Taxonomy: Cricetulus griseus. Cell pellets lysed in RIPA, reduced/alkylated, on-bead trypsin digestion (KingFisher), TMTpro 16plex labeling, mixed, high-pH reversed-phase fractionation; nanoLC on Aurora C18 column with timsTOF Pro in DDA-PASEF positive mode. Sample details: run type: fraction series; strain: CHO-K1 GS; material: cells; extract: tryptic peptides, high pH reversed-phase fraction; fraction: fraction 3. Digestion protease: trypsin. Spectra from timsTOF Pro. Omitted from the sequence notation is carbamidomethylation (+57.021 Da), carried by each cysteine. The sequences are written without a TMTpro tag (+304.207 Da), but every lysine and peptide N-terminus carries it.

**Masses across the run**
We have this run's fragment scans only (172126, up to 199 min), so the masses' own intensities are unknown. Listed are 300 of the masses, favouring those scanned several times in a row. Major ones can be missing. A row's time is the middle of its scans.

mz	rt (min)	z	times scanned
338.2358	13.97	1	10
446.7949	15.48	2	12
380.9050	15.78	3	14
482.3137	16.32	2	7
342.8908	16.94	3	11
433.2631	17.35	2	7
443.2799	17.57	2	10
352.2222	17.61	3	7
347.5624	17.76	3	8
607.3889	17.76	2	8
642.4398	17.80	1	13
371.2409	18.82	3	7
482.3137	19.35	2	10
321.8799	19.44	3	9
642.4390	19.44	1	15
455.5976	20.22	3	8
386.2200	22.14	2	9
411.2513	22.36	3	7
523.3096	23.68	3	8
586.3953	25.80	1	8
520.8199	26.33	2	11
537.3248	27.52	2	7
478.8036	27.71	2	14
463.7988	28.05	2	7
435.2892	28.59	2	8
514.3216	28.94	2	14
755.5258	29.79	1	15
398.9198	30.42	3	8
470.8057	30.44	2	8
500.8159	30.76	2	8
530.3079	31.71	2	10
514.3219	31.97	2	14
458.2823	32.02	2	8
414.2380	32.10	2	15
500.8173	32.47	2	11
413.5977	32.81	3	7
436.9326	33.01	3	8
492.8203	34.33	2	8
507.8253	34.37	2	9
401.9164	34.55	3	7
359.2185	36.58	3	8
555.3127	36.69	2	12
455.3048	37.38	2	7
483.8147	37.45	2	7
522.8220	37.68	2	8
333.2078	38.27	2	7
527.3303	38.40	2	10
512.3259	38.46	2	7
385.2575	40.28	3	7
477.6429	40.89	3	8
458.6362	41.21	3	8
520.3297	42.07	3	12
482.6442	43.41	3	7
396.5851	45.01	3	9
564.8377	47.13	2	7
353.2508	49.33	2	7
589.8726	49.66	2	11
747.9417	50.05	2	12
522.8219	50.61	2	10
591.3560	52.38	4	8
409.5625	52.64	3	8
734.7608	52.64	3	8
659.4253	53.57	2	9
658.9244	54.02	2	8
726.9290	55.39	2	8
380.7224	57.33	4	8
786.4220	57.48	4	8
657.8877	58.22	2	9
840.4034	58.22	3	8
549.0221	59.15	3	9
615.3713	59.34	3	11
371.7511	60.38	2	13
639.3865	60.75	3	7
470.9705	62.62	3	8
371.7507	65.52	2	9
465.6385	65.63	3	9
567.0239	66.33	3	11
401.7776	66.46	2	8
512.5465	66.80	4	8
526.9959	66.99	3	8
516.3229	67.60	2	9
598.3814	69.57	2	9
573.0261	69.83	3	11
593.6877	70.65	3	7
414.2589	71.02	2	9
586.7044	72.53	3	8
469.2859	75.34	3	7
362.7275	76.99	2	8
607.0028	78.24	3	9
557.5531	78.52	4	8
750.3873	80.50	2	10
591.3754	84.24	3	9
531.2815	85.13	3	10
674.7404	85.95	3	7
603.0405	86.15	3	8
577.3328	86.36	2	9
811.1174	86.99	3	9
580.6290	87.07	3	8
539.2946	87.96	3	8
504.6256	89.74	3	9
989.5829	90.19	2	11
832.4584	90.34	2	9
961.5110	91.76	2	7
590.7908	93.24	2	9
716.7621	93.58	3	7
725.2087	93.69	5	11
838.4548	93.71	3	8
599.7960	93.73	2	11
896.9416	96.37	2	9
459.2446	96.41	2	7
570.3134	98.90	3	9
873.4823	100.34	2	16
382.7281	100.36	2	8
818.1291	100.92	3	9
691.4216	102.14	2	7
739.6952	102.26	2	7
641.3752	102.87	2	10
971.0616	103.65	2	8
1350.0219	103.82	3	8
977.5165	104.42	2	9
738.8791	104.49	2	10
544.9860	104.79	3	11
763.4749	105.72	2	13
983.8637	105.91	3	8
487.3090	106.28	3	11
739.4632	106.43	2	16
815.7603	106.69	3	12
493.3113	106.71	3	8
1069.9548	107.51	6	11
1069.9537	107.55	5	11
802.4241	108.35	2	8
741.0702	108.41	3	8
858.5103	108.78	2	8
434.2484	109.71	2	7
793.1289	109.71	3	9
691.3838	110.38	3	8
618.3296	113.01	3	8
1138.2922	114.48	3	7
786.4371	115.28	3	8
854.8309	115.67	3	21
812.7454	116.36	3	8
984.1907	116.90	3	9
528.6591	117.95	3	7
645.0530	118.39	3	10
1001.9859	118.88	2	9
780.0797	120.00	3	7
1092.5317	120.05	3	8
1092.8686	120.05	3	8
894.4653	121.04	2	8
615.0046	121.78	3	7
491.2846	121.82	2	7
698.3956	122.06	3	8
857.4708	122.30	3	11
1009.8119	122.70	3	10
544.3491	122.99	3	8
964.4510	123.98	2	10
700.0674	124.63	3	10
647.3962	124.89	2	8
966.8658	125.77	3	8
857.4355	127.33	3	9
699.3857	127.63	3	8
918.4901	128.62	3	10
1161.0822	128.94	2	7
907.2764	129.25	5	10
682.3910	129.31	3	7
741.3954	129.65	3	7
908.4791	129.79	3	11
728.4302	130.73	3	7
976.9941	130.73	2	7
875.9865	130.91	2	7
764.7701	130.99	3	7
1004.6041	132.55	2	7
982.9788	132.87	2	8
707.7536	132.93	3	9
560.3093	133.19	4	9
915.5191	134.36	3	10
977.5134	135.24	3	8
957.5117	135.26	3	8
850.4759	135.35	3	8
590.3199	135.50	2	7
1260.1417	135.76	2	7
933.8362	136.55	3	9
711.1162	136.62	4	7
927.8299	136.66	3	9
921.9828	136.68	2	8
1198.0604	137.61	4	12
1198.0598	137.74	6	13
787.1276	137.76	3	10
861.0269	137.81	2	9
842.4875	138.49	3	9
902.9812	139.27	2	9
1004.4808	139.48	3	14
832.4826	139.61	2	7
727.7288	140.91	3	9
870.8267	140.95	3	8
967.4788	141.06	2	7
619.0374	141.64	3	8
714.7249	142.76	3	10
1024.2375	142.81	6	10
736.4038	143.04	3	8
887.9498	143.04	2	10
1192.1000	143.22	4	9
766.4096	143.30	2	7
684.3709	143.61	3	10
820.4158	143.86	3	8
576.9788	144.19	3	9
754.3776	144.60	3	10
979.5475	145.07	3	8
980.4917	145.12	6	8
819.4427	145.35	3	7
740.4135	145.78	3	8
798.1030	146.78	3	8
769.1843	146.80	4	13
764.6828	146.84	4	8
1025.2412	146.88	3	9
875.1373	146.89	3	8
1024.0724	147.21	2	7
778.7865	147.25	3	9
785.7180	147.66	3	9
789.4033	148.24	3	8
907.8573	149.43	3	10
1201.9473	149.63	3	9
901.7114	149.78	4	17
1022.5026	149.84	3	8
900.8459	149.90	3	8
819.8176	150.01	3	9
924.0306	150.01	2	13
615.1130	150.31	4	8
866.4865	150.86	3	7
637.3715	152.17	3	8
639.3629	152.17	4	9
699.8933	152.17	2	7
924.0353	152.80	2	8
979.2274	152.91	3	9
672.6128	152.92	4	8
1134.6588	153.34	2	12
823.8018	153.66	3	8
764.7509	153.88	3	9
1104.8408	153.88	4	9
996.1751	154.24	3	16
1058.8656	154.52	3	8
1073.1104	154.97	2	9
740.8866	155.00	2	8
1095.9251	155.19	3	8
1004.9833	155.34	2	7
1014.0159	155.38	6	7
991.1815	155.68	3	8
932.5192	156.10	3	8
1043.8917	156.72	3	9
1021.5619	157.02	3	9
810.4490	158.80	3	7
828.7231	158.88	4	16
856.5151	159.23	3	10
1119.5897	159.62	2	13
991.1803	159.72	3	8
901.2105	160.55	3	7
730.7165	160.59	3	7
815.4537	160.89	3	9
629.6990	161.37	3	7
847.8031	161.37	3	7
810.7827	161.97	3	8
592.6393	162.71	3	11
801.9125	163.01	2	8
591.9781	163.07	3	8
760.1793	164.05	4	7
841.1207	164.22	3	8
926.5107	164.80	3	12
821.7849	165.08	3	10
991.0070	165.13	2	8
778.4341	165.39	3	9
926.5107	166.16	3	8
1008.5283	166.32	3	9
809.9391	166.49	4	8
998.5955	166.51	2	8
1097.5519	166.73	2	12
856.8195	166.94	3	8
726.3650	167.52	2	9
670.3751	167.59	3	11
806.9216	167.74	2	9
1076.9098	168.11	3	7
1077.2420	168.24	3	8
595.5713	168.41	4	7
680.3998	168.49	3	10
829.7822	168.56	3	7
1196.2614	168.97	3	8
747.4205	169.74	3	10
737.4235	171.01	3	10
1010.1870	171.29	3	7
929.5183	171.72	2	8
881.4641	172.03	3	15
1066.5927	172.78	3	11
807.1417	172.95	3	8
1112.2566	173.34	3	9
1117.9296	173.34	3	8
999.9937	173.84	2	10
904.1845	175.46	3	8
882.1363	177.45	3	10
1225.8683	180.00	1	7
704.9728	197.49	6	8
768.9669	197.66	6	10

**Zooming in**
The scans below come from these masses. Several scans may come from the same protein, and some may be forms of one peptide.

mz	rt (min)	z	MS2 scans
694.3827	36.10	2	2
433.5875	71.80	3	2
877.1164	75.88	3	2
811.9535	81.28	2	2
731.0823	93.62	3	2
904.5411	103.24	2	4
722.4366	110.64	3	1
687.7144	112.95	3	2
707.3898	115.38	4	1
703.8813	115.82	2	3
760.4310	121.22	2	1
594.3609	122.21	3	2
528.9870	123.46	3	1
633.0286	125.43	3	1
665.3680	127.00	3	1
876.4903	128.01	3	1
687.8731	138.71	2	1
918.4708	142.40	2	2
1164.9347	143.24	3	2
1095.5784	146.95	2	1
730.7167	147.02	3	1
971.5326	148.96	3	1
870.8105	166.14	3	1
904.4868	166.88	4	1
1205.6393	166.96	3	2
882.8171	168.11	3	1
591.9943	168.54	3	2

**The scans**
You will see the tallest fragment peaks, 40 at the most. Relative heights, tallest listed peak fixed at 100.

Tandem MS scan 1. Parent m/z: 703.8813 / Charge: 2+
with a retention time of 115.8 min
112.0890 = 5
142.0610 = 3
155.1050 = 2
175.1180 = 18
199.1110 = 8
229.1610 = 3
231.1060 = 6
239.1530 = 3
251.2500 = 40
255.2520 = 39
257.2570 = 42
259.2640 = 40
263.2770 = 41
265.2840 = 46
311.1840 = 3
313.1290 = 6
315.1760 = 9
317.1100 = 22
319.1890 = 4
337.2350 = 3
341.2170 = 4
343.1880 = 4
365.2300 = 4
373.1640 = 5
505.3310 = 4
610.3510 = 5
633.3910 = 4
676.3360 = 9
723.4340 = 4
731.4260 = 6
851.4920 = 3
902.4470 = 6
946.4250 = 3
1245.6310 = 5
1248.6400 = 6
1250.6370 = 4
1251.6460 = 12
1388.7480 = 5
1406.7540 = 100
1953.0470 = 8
Labelled peaks:
y1 +R 175.12
y5 676.34
y7 +PE 902.45
b2 +SL 505.33
b4 +PE 731.43
precursor 1406.75
First choice: SLPEWLSDR
Estimated probability: 90%
Probable co-eluting peptide: FSALQQALPTENTDNR (3+), giving b3 610.35, b4 723.43, b5 851.49, y8 946.43

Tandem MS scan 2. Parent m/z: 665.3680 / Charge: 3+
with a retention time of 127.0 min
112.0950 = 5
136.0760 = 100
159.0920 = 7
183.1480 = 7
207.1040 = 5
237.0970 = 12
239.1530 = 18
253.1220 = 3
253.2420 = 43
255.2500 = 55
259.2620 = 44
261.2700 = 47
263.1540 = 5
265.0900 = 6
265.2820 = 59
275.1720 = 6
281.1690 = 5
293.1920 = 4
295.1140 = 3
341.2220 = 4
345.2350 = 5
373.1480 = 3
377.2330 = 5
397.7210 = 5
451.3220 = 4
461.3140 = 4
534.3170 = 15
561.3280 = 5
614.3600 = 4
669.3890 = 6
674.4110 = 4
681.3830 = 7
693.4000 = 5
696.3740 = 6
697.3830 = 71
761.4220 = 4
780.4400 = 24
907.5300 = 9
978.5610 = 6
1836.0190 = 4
Labelled peaks:
y1 +K 451.32
b3 +NAA 561.33
b4 +L 674.41
immonium Y 136.08
immonium W 159.09
First choice: NAALWEYEVYK
Estimated probability: 50%

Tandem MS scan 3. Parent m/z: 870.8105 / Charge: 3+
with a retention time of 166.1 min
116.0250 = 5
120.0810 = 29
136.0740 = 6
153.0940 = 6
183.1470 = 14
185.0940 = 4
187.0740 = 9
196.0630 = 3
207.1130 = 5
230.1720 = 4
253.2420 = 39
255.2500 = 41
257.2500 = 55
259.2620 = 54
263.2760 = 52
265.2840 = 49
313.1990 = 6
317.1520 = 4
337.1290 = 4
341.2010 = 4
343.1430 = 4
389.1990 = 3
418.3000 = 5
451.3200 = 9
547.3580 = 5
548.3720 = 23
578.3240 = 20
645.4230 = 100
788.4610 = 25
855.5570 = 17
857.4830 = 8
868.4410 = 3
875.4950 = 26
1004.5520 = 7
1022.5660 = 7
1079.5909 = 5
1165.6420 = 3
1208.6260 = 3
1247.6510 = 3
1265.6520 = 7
Labelled peaks:
y1 +K 451.32
y2 +P 548.37
y3 +P 645.42
y5 +PL 855.56
b1 +L 418.30
b2 +C 578.32
b4 +PL 788.46
b5 +S 875.50
b6 +F 1022.57
b7 +G 1079.59
b8 +E 1208.63
b9 +G 1265.65
b5-H2O 857.48
b6-H2O 1004.55
b9-H2O 1247.65
immonium F 120.08
First choice: LCPLSFGEGVEFDPLPPK
Estimated probability: 99%

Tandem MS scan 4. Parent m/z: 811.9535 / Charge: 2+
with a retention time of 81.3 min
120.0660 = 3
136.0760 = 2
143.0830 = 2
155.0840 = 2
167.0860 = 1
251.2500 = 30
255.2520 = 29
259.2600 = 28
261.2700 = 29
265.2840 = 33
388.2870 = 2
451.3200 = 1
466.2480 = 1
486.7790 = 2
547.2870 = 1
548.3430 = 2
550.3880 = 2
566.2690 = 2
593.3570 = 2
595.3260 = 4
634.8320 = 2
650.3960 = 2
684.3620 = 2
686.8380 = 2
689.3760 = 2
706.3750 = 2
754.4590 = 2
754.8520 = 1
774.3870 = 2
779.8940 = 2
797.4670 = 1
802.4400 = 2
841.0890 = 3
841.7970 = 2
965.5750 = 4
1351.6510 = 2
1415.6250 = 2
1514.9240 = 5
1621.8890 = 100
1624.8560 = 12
Labelled peaks: none
First choice: no confident match

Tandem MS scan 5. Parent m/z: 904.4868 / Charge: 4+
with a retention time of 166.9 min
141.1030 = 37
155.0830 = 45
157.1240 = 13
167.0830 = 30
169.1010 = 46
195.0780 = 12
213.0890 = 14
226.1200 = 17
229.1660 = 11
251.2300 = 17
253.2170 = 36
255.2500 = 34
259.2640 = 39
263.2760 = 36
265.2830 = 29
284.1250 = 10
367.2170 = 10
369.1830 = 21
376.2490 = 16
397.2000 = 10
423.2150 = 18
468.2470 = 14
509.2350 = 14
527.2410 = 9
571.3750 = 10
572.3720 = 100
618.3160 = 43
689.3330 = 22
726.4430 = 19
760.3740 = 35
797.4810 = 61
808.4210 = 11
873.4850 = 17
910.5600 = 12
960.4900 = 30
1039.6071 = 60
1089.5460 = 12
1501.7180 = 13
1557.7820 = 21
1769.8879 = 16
Labelled peaks:
y6 689.33
y7 +A 760.37
y9 +SL 960.49
y15 1557.78
b1 +A 376.25
b3 +PV 572.37
b5 +PG 726.44
b6 +A 797.48
b7 +L 910.56
b8 +E 1039.61
PDA internal 284.13
PDAAAT internal 527.24
First choice: APVPGALEPDAAATPAIPNPASLTQSLAAVCSPR
Estimated probability: 90%

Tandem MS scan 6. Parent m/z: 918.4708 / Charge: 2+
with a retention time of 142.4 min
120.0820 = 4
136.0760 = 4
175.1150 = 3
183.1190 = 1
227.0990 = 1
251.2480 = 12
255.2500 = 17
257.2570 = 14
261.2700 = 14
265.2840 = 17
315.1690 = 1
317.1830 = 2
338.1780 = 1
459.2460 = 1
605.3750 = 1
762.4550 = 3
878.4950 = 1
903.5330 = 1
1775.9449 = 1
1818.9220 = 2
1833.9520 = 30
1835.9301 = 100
Labelled peaks:
y2 +YR 338.18
b4 762.46
precursor 1835.93
immonium F 120.08
immonium Y 136.08
First choice: LMVNPFAYEEYR
Estimated probability: 60%

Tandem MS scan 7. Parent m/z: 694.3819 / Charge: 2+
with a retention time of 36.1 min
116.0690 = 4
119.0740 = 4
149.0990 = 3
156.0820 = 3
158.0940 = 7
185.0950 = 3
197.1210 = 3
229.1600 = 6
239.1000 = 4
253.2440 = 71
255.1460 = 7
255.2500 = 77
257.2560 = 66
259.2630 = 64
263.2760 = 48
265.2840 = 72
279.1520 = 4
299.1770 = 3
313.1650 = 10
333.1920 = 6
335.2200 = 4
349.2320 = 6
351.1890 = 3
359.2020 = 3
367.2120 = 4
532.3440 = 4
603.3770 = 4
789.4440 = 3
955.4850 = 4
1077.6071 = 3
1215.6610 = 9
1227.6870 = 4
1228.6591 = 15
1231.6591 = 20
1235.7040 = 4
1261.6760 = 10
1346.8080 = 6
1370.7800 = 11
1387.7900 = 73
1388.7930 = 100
Labelled peaks:
y3 +SPR 359.20
y9 955.49
b2 +QV 532.34
b3 +A 603.38
y1-NH3 158.09
y2-NH3 255.15
First choice: QVAQSNPSPR
Estimated probability: 90%

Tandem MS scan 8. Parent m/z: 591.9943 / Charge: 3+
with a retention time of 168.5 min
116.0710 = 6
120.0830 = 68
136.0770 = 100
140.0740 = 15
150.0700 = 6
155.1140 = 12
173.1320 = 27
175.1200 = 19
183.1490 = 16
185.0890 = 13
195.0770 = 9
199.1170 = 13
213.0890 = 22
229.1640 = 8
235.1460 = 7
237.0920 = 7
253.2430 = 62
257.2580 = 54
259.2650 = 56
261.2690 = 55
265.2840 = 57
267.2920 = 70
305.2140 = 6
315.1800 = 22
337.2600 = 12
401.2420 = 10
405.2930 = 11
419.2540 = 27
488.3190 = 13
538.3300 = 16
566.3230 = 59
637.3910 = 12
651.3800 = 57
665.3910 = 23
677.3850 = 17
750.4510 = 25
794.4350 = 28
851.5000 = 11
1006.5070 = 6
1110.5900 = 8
Labelled peaks:
y1 +R 175.12
y4 +LLS 488.32
y5 +Y 651.38
y6 +V 750.45
y7 +T 851.50
b1 +N 419.25
b2 +F 566.32
b3 +V 665.39
b4 +E 794.44
b6-H2O 1006.51
a2 538.33
a3 637.39
immonium F 120.08
immonium Y 136.08
intact tag 305.21
First choice: NFVEETVYLLSR
Estimated probability: 99%

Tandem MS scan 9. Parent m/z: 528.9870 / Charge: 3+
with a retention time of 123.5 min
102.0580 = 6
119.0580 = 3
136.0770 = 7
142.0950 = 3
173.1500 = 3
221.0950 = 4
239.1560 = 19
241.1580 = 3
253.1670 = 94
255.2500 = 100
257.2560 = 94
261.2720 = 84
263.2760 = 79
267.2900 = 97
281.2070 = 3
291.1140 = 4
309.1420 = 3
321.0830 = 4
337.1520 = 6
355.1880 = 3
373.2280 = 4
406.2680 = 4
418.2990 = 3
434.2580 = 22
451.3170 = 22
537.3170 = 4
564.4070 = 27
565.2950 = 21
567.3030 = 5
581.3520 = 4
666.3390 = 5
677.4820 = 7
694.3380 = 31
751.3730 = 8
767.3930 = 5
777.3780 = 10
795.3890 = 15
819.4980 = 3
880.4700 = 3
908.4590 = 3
Labelled peaks:
y1 +K 451.32
y2 +L 564.41
y3 +I 677.48
b1 +E 434.26
b2 +M 565.30
b3 +E 694.34
b4 +T 795.39
b5 +L 908.46
b4-H2O 777.38
a1 406.27
a3 666.34
a4 767.39
a5 880.47
First choice: EMETLILK
Estimated probability: 95%

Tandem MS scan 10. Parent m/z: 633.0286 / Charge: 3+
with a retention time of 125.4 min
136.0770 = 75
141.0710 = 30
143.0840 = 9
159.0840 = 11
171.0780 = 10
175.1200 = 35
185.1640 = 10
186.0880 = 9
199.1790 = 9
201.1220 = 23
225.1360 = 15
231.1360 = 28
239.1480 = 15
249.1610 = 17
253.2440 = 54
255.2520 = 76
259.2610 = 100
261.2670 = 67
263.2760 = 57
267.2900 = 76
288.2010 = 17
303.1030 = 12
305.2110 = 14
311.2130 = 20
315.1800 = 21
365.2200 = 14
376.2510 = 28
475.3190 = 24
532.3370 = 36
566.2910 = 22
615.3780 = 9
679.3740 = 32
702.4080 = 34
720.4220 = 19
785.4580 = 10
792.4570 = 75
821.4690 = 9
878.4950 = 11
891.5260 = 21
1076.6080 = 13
Labelled peaks:
y1 +R 175.12
y2 +L 288.20
y4 +YD 566.29
y5 +L 679.37
y6 +L 792.46
y7 +V 891.53
y9 +GQ 1076.61
b1 +A 376.25
b2 +V 475.32
b3 +G 532.34
b5 +TS 720.42
b6 +T 821.47
b7 +G 878.50
b4-H2O 615.38
b5-H2O 702.41
immonium Y 136.08
intact tag 305.21
First choice: AVGTSTGQVLLYDLR
Estimated probability: 99%

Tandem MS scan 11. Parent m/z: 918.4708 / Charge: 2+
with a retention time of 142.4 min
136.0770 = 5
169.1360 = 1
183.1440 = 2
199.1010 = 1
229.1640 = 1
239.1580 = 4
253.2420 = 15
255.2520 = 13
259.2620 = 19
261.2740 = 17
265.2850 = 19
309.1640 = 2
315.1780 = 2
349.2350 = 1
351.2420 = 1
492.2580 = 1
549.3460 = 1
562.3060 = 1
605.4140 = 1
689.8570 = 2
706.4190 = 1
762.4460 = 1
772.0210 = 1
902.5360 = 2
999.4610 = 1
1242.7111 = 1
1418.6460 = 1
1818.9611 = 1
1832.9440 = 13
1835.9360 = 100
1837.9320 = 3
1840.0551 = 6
Labelled peaks:
y11 1418.65
b2 +LM 549.35
b4 +VN 762.45
precursor 1835.94
immonium Y 136.08
First choice: LMVNPFAYEEYR
Estimated probability: 90%

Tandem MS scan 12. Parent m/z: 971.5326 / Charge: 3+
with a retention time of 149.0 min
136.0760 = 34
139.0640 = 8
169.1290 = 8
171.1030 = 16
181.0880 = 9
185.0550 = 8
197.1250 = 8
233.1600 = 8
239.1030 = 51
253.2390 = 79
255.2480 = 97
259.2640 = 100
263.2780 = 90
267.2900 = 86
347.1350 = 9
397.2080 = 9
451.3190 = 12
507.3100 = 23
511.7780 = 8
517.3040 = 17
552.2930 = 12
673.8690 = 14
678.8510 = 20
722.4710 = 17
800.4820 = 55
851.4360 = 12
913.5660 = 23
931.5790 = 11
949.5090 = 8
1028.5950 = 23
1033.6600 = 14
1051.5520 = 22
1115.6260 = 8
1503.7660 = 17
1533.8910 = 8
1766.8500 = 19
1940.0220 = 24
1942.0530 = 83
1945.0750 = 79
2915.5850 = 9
Labelled peaks:
y1 +K 451.32
y4 +SAL 722.47
y7 +PTI 1033.66
b6 949.51
b14 1766.85
First choice: CALNSVTADSEINSLPTISALK
Estimated probability: 60%

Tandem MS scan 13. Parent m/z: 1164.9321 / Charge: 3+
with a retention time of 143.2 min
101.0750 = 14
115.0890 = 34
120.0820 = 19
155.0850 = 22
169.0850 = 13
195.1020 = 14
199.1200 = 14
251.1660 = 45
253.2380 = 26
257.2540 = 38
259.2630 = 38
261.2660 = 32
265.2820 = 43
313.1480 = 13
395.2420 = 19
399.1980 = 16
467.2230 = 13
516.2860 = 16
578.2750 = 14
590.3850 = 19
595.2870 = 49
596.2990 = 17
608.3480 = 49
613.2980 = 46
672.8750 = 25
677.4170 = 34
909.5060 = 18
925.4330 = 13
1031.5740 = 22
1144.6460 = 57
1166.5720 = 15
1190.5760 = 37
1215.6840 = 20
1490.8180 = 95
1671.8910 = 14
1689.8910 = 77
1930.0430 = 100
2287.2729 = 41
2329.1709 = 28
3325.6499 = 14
Labelled peaks: none
First choice: unassigned

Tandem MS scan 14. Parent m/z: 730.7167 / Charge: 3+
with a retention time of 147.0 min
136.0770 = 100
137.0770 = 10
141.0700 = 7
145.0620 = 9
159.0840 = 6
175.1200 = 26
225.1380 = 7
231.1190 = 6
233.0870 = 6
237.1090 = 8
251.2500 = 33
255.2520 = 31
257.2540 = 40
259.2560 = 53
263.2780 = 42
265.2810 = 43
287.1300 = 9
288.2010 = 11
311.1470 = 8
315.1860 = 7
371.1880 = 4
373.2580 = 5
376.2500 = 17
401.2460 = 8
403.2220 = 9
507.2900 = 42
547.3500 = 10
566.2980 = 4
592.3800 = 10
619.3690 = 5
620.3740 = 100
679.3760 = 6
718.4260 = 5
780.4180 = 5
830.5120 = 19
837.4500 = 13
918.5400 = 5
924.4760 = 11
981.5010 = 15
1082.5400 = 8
Labelled peaks:
y1 +R 175.12
y2 +L 288.20
y3 +D 403.22
y4 +Y 566.30
y5 +I 679.38
y6 +T 780.42
y7 +G 837.45
y8 +S 924.48
y9 +G 981.50
y10 +T 1082.54
b1 +A 376.25
b2 +M 507.29
b3 +L 620.37
b5 +PL 830.51
a3 592.38
GS internal 145.06
immonium Y 136.08
First choice: AMLPLYDTGSGTIYDLR
Estimated probability: 99%

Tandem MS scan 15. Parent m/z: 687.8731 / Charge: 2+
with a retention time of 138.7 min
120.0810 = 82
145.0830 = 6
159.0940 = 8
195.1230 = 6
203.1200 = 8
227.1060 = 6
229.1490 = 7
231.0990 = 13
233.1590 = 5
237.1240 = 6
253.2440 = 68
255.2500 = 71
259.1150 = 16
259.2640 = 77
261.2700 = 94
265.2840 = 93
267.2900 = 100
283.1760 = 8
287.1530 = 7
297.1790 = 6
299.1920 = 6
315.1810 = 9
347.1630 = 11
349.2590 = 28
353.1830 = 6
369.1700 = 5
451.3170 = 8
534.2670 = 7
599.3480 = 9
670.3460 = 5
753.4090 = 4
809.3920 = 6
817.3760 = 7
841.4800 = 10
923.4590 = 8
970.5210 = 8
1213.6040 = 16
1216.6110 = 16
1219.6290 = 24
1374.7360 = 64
Labelled peaks:
y4 534.27
y7 +FIE 923.46
b2 +FF 599.35
b4 +IE 841.48
b5 +E 970.52
precursor 1374.74
immonium F 120.08
First choice: FFIEEMVR
Estimated probability: 90%

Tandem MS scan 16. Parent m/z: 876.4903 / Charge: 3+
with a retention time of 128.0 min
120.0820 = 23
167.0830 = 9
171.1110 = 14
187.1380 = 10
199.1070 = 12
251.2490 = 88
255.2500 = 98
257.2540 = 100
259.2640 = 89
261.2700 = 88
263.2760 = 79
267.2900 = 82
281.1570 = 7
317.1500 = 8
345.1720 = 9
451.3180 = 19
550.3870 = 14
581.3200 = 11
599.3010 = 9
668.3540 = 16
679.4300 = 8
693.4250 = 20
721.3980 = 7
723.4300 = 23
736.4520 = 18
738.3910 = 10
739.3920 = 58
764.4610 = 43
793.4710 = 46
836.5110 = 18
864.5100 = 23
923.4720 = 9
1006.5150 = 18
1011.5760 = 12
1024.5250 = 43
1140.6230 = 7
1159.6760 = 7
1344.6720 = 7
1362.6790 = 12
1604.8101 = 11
Labelled peaks:
y1 +K 451.32
y4 +GNT 723.43
y5 +L 836.51
b3 +QFI 693.43
b4 +A 764.46
immonium F 120.08
First choice: QFIAPETSEGVSLQLGNTK
Estimated probability: 90%

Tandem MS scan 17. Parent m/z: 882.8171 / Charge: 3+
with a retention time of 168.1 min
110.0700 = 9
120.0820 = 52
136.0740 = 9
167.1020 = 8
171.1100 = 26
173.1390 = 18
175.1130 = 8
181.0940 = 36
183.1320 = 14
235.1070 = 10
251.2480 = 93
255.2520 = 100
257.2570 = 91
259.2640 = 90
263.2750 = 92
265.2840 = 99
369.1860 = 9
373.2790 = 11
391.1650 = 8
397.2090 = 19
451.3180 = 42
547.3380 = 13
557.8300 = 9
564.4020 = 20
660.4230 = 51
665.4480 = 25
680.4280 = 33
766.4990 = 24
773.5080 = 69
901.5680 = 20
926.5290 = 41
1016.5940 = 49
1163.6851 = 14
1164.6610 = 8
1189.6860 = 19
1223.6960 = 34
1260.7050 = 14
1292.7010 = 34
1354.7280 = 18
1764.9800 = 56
Labelled peaks:
y1 +K 451.32
y2 +I 564.40
y3 +T 665.45
y4 +T 766.50
y5 +C 926.53
y8 +PTV 1223.70
y9 +M 1354.73
b2 +IE 547.34
b3 +L 660.42
b4 +I 773.51
b5 +Q 901.57
b6 +D 1016.59
b8 +FE 1292.70
immonium F 120.08
First choice: IELIQDFEMPTVCTTIK
Estimated probability: 99%

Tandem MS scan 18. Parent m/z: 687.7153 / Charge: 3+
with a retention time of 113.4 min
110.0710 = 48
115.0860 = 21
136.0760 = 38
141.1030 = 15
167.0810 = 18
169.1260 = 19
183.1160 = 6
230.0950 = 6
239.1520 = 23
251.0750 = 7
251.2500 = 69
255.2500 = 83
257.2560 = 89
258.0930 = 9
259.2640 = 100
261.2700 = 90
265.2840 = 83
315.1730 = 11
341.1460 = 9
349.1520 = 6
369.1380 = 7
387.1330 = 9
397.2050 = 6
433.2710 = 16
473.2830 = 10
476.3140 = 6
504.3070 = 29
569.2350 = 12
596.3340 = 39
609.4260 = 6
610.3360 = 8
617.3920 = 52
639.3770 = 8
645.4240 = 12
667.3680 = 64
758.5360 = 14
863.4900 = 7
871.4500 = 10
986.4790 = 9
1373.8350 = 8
Labelled peaks:
y4 473.28
y5 +H 610.34
y7 +NF 871.45
y8 +D 986.48
b2 +AG 433.27
b3 +Y 596.33
b4 +A 667.37
b6 +PV 863.49
a4 639.38
immonium H 110.07
immonium Y 136.08
First choice: AGYAPVVIDNFHNAIR
Estimated probability: 99%

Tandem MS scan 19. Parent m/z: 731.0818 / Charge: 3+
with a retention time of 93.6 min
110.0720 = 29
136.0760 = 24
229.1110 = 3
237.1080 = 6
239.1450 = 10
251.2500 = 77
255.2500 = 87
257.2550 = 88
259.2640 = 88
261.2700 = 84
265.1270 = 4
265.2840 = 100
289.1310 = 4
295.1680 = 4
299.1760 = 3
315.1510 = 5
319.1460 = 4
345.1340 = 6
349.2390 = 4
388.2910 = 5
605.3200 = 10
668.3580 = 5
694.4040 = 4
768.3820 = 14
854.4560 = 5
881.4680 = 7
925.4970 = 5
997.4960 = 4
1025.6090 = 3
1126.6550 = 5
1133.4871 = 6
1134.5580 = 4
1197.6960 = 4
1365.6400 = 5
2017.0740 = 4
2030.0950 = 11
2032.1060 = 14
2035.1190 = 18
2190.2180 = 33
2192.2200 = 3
Labelled peaks:
y6 1025.61
y7 +T 1126.66
y8 +A 1197.70
b3 +DGQ 605.32
b4 +Y 768.38
b5 +I 881.47
immonium Y 136.08
First choice: DGQYILATGTYKPR
Estimated probability: 90%
Probable co-eluting peptide: DFTVSAMHGDMDQK (3+), giving b3 668.36, y3 694.40, b5 854.46, b6 925.50, y6 997.50, y7 1134.56, b10 1365.64

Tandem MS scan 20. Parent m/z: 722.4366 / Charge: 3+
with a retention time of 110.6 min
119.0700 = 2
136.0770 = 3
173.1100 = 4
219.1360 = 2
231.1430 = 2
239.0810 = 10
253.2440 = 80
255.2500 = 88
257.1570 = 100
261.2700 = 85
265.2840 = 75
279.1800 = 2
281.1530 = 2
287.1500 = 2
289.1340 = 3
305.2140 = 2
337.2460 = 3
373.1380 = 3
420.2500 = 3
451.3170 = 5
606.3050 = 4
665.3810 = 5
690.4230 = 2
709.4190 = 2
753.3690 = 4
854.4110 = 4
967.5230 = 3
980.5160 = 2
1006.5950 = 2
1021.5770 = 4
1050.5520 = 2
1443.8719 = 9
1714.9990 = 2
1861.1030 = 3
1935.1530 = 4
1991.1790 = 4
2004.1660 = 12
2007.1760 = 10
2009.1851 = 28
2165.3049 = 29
Labelled peaks:
y1 +K 451.32
b3 +DGE 606.31
b4 +F 753.37
b5 +T 854.41
b6 +L 967.52
b10 1715.00
b7-H2O 1050.55
precursor 2165.30
intact tag 305.21
First choice: DGEFTLTTLKK
Estimated probability: 90%

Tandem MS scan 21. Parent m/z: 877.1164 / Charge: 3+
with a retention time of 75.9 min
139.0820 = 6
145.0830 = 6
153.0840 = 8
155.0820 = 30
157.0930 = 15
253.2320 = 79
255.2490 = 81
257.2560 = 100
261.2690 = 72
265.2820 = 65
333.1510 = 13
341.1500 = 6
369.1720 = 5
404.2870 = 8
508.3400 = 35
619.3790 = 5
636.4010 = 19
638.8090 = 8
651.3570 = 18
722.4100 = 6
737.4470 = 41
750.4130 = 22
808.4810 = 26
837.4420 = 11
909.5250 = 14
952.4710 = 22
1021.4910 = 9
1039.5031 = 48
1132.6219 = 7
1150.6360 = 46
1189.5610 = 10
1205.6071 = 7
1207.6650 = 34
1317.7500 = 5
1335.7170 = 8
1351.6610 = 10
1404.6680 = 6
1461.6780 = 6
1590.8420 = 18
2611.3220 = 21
Labelled peaks:
y2 +GK 508.34
y3 +Q 636.40
y4 +T 737.45
y5 +A 808.48
y6 +T 909.53
y9 +PGS 1150.64
y10 +G 1207.67
y12 +GA 1335.72
y15 +PSA 1590.84
b1 +V 404.29
b4 +SCV 750.41
b5 +S 837.44
b6 +D 952.47
b7 +S 1039.50
b11 1351.66
y3-NH3 619.38
y9-H2O 1132.62
b7-H2O 1021.49
b12-H2O 1404.67
b13-H2O 1461.68
GP internal 155.08
First choice: VSCVSDSPSAGAGPGSTATQGK
Estimated probability: 99%

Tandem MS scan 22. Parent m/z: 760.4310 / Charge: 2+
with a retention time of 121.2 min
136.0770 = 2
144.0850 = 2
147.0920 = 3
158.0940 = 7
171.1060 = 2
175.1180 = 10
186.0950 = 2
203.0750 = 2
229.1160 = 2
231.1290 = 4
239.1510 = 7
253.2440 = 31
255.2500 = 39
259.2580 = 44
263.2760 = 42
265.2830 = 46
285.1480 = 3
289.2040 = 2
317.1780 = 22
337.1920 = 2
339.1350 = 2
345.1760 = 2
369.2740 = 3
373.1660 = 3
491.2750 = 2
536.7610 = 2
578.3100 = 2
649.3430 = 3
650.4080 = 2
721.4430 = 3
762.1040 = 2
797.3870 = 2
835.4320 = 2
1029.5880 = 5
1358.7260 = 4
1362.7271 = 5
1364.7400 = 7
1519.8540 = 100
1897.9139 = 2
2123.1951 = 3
Labelled peaks:
y1 +R 175.12
y9 1029.59
b2 +AD 491.28
b3 +S 578.31
b4 +A 649.34
b5 +W 835.43
y1-NH3 158.09
precursor 1519.85
First choice: ADSAWNAVLLR
Estimated probability: 90%

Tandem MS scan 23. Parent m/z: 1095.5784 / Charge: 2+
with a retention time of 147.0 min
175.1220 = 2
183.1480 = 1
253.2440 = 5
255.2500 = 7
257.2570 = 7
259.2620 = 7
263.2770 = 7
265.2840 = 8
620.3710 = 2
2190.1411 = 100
Labelled peaks:
y1 +R 175.12
b3 +AML 620.37
precursor 2190.14
First choice: AMLPLYDTGSGTIYDLR
Estimated probability: 60%

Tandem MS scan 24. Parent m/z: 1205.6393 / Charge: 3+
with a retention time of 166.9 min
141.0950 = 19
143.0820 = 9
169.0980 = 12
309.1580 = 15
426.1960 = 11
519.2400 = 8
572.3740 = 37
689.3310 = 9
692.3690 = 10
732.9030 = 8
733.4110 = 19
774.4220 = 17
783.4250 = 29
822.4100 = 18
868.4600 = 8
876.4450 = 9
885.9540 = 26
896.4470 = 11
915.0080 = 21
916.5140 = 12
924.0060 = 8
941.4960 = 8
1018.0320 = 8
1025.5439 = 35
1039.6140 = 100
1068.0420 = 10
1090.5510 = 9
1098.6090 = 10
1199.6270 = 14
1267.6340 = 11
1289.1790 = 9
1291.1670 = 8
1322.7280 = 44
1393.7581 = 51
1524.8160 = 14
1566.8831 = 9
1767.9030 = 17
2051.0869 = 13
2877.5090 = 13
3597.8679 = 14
Labelled peaks:
y4 519.24
y18²⁺ 941.50
y20²⁺ +PA 1025.54
b3 +APV 572.37
b8 1039.61
b11 +PDA 1322.73
b12 +A 1393.76
y17-NH3²⁺ 876.45
AA internal 143.08
PA internal 169.10
PNP internal 309.16
PDAAA internal 426.20
First choice: APVPGALEPDAAATPAIPNPASLTQSLAAVCSPR
Estimated probability: 60%

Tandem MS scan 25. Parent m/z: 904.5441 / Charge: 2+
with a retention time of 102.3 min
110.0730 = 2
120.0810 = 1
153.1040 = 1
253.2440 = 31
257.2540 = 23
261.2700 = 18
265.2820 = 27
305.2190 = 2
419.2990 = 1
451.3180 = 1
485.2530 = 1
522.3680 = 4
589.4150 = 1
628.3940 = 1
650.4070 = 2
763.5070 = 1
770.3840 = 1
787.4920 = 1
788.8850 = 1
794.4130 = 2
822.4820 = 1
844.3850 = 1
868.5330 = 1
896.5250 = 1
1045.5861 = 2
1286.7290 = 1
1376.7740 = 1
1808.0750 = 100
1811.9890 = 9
Labelled peaks:
y1 +K 451.32
y3 +QA 650.41
y4 +L 763.51
b6 1045.59
b8 +LQ 1286.73
precursor 1808.08
First choice: LLEQQELQAK
Estimated probability: 90%

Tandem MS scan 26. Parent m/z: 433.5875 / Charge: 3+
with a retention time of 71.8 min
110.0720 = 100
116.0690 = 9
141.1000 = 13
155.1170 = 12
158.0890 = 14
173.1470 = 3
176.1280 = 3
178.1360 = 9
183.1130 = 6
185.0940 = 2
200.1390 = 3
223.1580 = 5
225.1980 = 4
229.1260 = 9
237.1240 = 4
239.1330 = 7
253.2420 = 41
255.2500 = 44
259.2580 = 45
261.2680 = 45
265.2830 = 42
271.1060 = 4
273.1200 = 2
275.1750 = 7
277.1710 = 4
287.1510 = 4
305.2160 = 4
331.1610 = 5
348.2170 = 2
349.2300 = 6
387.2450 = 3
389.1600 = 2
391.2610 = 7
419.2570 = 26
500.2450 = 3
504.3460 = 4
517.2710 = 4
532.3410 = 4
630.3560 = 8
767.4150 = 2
Labelled peaks:
y4 517.27
y5 +L 630.36
y6 +H 767.42
b1 +N 419.26
b2 +I 532.34
y2-NH3 273.12
y4-NH3 500.25
a1 391.26
a2 504.35
immonium H 110.07
intact tag 305.22
First choice: NIHLNLDR
Estimated probability: 99%

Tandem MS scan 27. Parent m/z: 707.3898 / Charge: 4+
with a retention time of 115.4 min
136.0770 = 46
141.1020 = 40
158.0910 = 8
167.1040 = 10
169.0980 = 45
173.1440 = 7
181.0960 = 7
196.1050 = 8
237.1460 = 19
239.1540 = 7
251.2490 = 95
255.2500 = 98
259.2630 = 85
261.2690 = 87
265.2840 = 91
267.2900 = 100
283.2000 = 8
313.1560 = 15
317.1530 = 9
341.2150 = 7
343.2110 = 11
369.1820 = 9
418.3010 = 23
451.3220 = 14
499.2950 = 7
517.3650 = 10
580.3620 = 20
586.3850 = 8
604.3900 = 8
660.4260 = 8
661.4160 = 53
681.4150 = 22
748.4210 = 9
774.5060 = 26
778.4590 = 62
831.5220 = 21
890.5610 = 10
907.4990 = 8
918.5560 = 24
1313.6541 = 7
Labelled peaks:
y1 +K 451.32
y2 +E 580.36
y3 +T 681.42
y3²⁺ 341.22
y4 +P 778.46
y5 +E 907.50
b1 +L 418.30
b2 +V 517.37
b3 +S 604.39
b4 +G 661.42
b5 +L 774.51
b6 +G 831.52
b7 +S 918.56
b3-H2O 586.39
a7 890.56
immonium Y 136.08
First choice: LVSGLGSPAYTPATTQAEPTEK
Estimated probability: 99%

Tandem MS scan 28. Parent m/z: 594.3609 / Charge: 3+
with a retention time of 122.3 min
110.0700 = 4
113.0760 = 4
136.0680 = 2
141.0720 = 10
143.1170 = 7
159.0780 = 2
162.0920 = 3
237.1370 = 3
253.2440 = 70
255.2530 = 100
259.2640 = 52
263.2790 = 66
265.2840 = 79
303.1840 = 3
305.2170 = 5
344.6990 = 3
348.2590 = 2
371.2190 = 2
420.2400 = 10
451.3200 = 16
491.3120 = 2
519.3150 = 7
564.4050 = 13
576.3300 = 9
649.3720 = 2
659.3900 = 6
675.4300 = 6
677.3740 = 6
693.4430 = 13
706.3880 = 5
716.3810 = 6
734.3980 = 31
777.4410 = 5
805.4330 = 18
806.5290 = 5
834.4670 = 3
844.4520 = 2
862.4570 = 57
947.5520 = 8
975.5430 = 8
Labelled peaks:
y1 +K 451.32
y2 +L 564.41
y4 +EL 806.53
b2 +SV 491.31
b4 +DQ 734.40
b5 +A 805.43
b6 +G 862.46
b7 +L 975.54
b4-H2O 716.38
b6-H2O 844.45
a5 777.44
a6 834.47
a7 947.55
First choice: SVDQAGLELLK
Estimated probability: 75%
Other candidates: SVDQAGLLELK (prob. 25%)
Two adjacent residues could be the other way round.

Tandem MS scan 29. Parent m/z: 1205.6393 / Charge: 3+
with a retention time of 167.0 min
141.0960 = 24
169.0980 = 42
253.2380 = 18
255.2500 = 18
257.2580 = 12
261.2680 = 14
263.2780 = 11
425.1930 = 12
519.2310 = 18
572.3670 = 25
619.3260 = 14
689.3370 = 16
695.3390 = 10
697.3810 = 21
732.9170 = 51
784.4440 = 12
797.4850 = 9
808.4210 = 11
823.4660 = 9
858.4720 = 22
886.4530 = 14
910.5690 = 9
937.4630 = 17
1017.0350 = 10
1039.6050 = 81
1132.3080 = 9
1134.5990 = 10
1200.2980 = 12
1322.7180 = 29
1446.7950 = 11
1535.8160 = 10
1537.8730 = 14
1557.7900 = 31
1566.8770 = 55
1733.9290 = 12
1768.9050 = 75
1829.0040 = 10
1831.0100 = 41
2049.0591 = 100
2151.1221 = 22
Same neutral mass as scan 5, in a different charge state and at about the same time. Shared peaks include scan 5's b3, b6, b7, b8, y6 and y15.
Labelled peaks:
y4 519.23
y6 +AV 689.34
y15 1557.79
y17 +PN 1768.91
y21 2151.12
b3 +APV 572.37
b6 +PGA 797.49
b7 +L 910.57
b8 +E 1039.61
b11 +PDA 1322.72
b16 1733.93
y20-NH3²⁺ 1017.04
b13-H2O 1446.80
b17-H2O 1829.00
First choice: APVPGALEPDAAATPAIPNPASLTQSLAAVCSPR
Estimated probability: 90%

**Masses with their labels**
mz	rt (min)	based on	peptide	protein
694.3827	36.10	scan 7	QVAQSNPSPR	Palm2akap2
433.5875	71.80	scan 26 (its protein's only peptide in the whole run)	NIHLNLDR	RNA-binding protein 8A (G3HTP7) (rests on one peptide)
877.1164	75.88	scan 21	VSCVSDSPSAGAGPGSTATQGK	Palm2akap2
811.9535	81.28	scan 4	unknown	-
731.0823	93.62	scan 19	DGQYILATGTYKPR	Nol10
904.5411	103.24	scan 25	LLEQQELQAK	Nol10
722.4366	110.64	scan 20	DGEFTLTTLKK	Palm2akap2
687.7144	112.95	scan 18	AGYAPVVIDNFHNAIR	Gale
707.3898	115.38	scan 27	LVSGLGSPAYTPATTQAEPTEK	Palm2akap2
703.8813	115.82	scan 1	SLPEWLSDR	Nol10
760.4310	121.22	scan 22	ADSAWNAVLLR	Gale
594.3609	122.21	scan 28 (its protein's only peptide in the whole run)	SVDQAGLELLK (uncertain)	Hyccin containing protein (A0A061IGR1), if the peptide is right (rests on one peptide)
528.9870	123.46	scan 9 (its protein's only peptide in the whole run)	EMETLILK	G2/mitotic-specific cyclin-B2-like protein (A0A061I4H2) (rests on one peptide)
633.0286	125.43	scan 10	AVGTSTGQVLLYDLR	Nol10
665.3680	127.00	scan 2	NAALWEYEVYK (uncertain)	Vps41, if the peptide is right
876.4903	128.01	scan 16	QFIAPETSEGVSLQLGNTK	Glce
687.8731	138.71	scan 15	FFIEEMVR	Gale
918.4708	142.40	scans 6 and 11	LMVNPFAYEEYR	Nol10
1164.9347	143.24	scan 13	unknown	-
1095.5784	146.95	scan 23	AMLPLYDTGSGTIYDLR (uncertain)	Glce, if the peptide is right
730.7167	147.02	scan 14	AMLPLYDTGSGTIYDLR	Glce
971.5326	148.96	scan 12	CALNSVTADSEINSLPTISALK (uncertain)	Nol10, if the peptide is right
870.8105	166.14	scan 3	LCPLSFGEGVEFDPLPPK	Rflnb
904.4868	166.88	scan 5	APVPGALEPDAAATPAIPNPASLTQSLAAVCSPR	Rflnb
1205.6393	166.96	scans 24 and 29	APVPGALEPDAAATPAIPNPASLTQSLAAVCSPR	Rflnb
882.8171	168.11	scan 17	IELIQDFEMPTVCTTIK	Nol10
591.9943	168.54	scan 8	NFVEETVYLLSR	Vps41

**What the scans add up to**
- Scans 1, 10, 11, 17, 19 and 25: 6 peptides of Nucleolar protein 10 (Nol10, G3HB02). These scans cover residues 19-27, 43-59, 63-76, 245-259, 414-425 and 523-532 of its 690 residues. Scans 6 and 12 may belong here too.
- Scans 3, 5 and 29: 2 peptides of Refilin-B isoform X2 (Rflnb, A0A3L7GM50). These scans cover residues 53-104 of its 216 residues. Scan 24 may belong here too.
- Scans 7, 20, 21 and 27: 4 peptides of A-kinase anchor protein 2 isoform X6 (Palm2akap2, A0A9J7FIZ3). These scans cover residues 514-535, 595-605, 833-854 and 1180-1189 of its 1299 residues.
- Scans 14 and 16: 2 peptides of heparosan-N-sulfate-glucuronate 5-epimerase (Glce, A0A9J7G0M2). These scans cover residues 273-291 and 548-564 of its 618 residues. Scan 23 may belong here too.
- Scans 15, 18 and 22: 3 peptides of UDP-glucose 4-epimerase (Gale, A0A9J7K2W2). These scans cover residues 41-56, 178-185 and 190-200 of its 364 residues.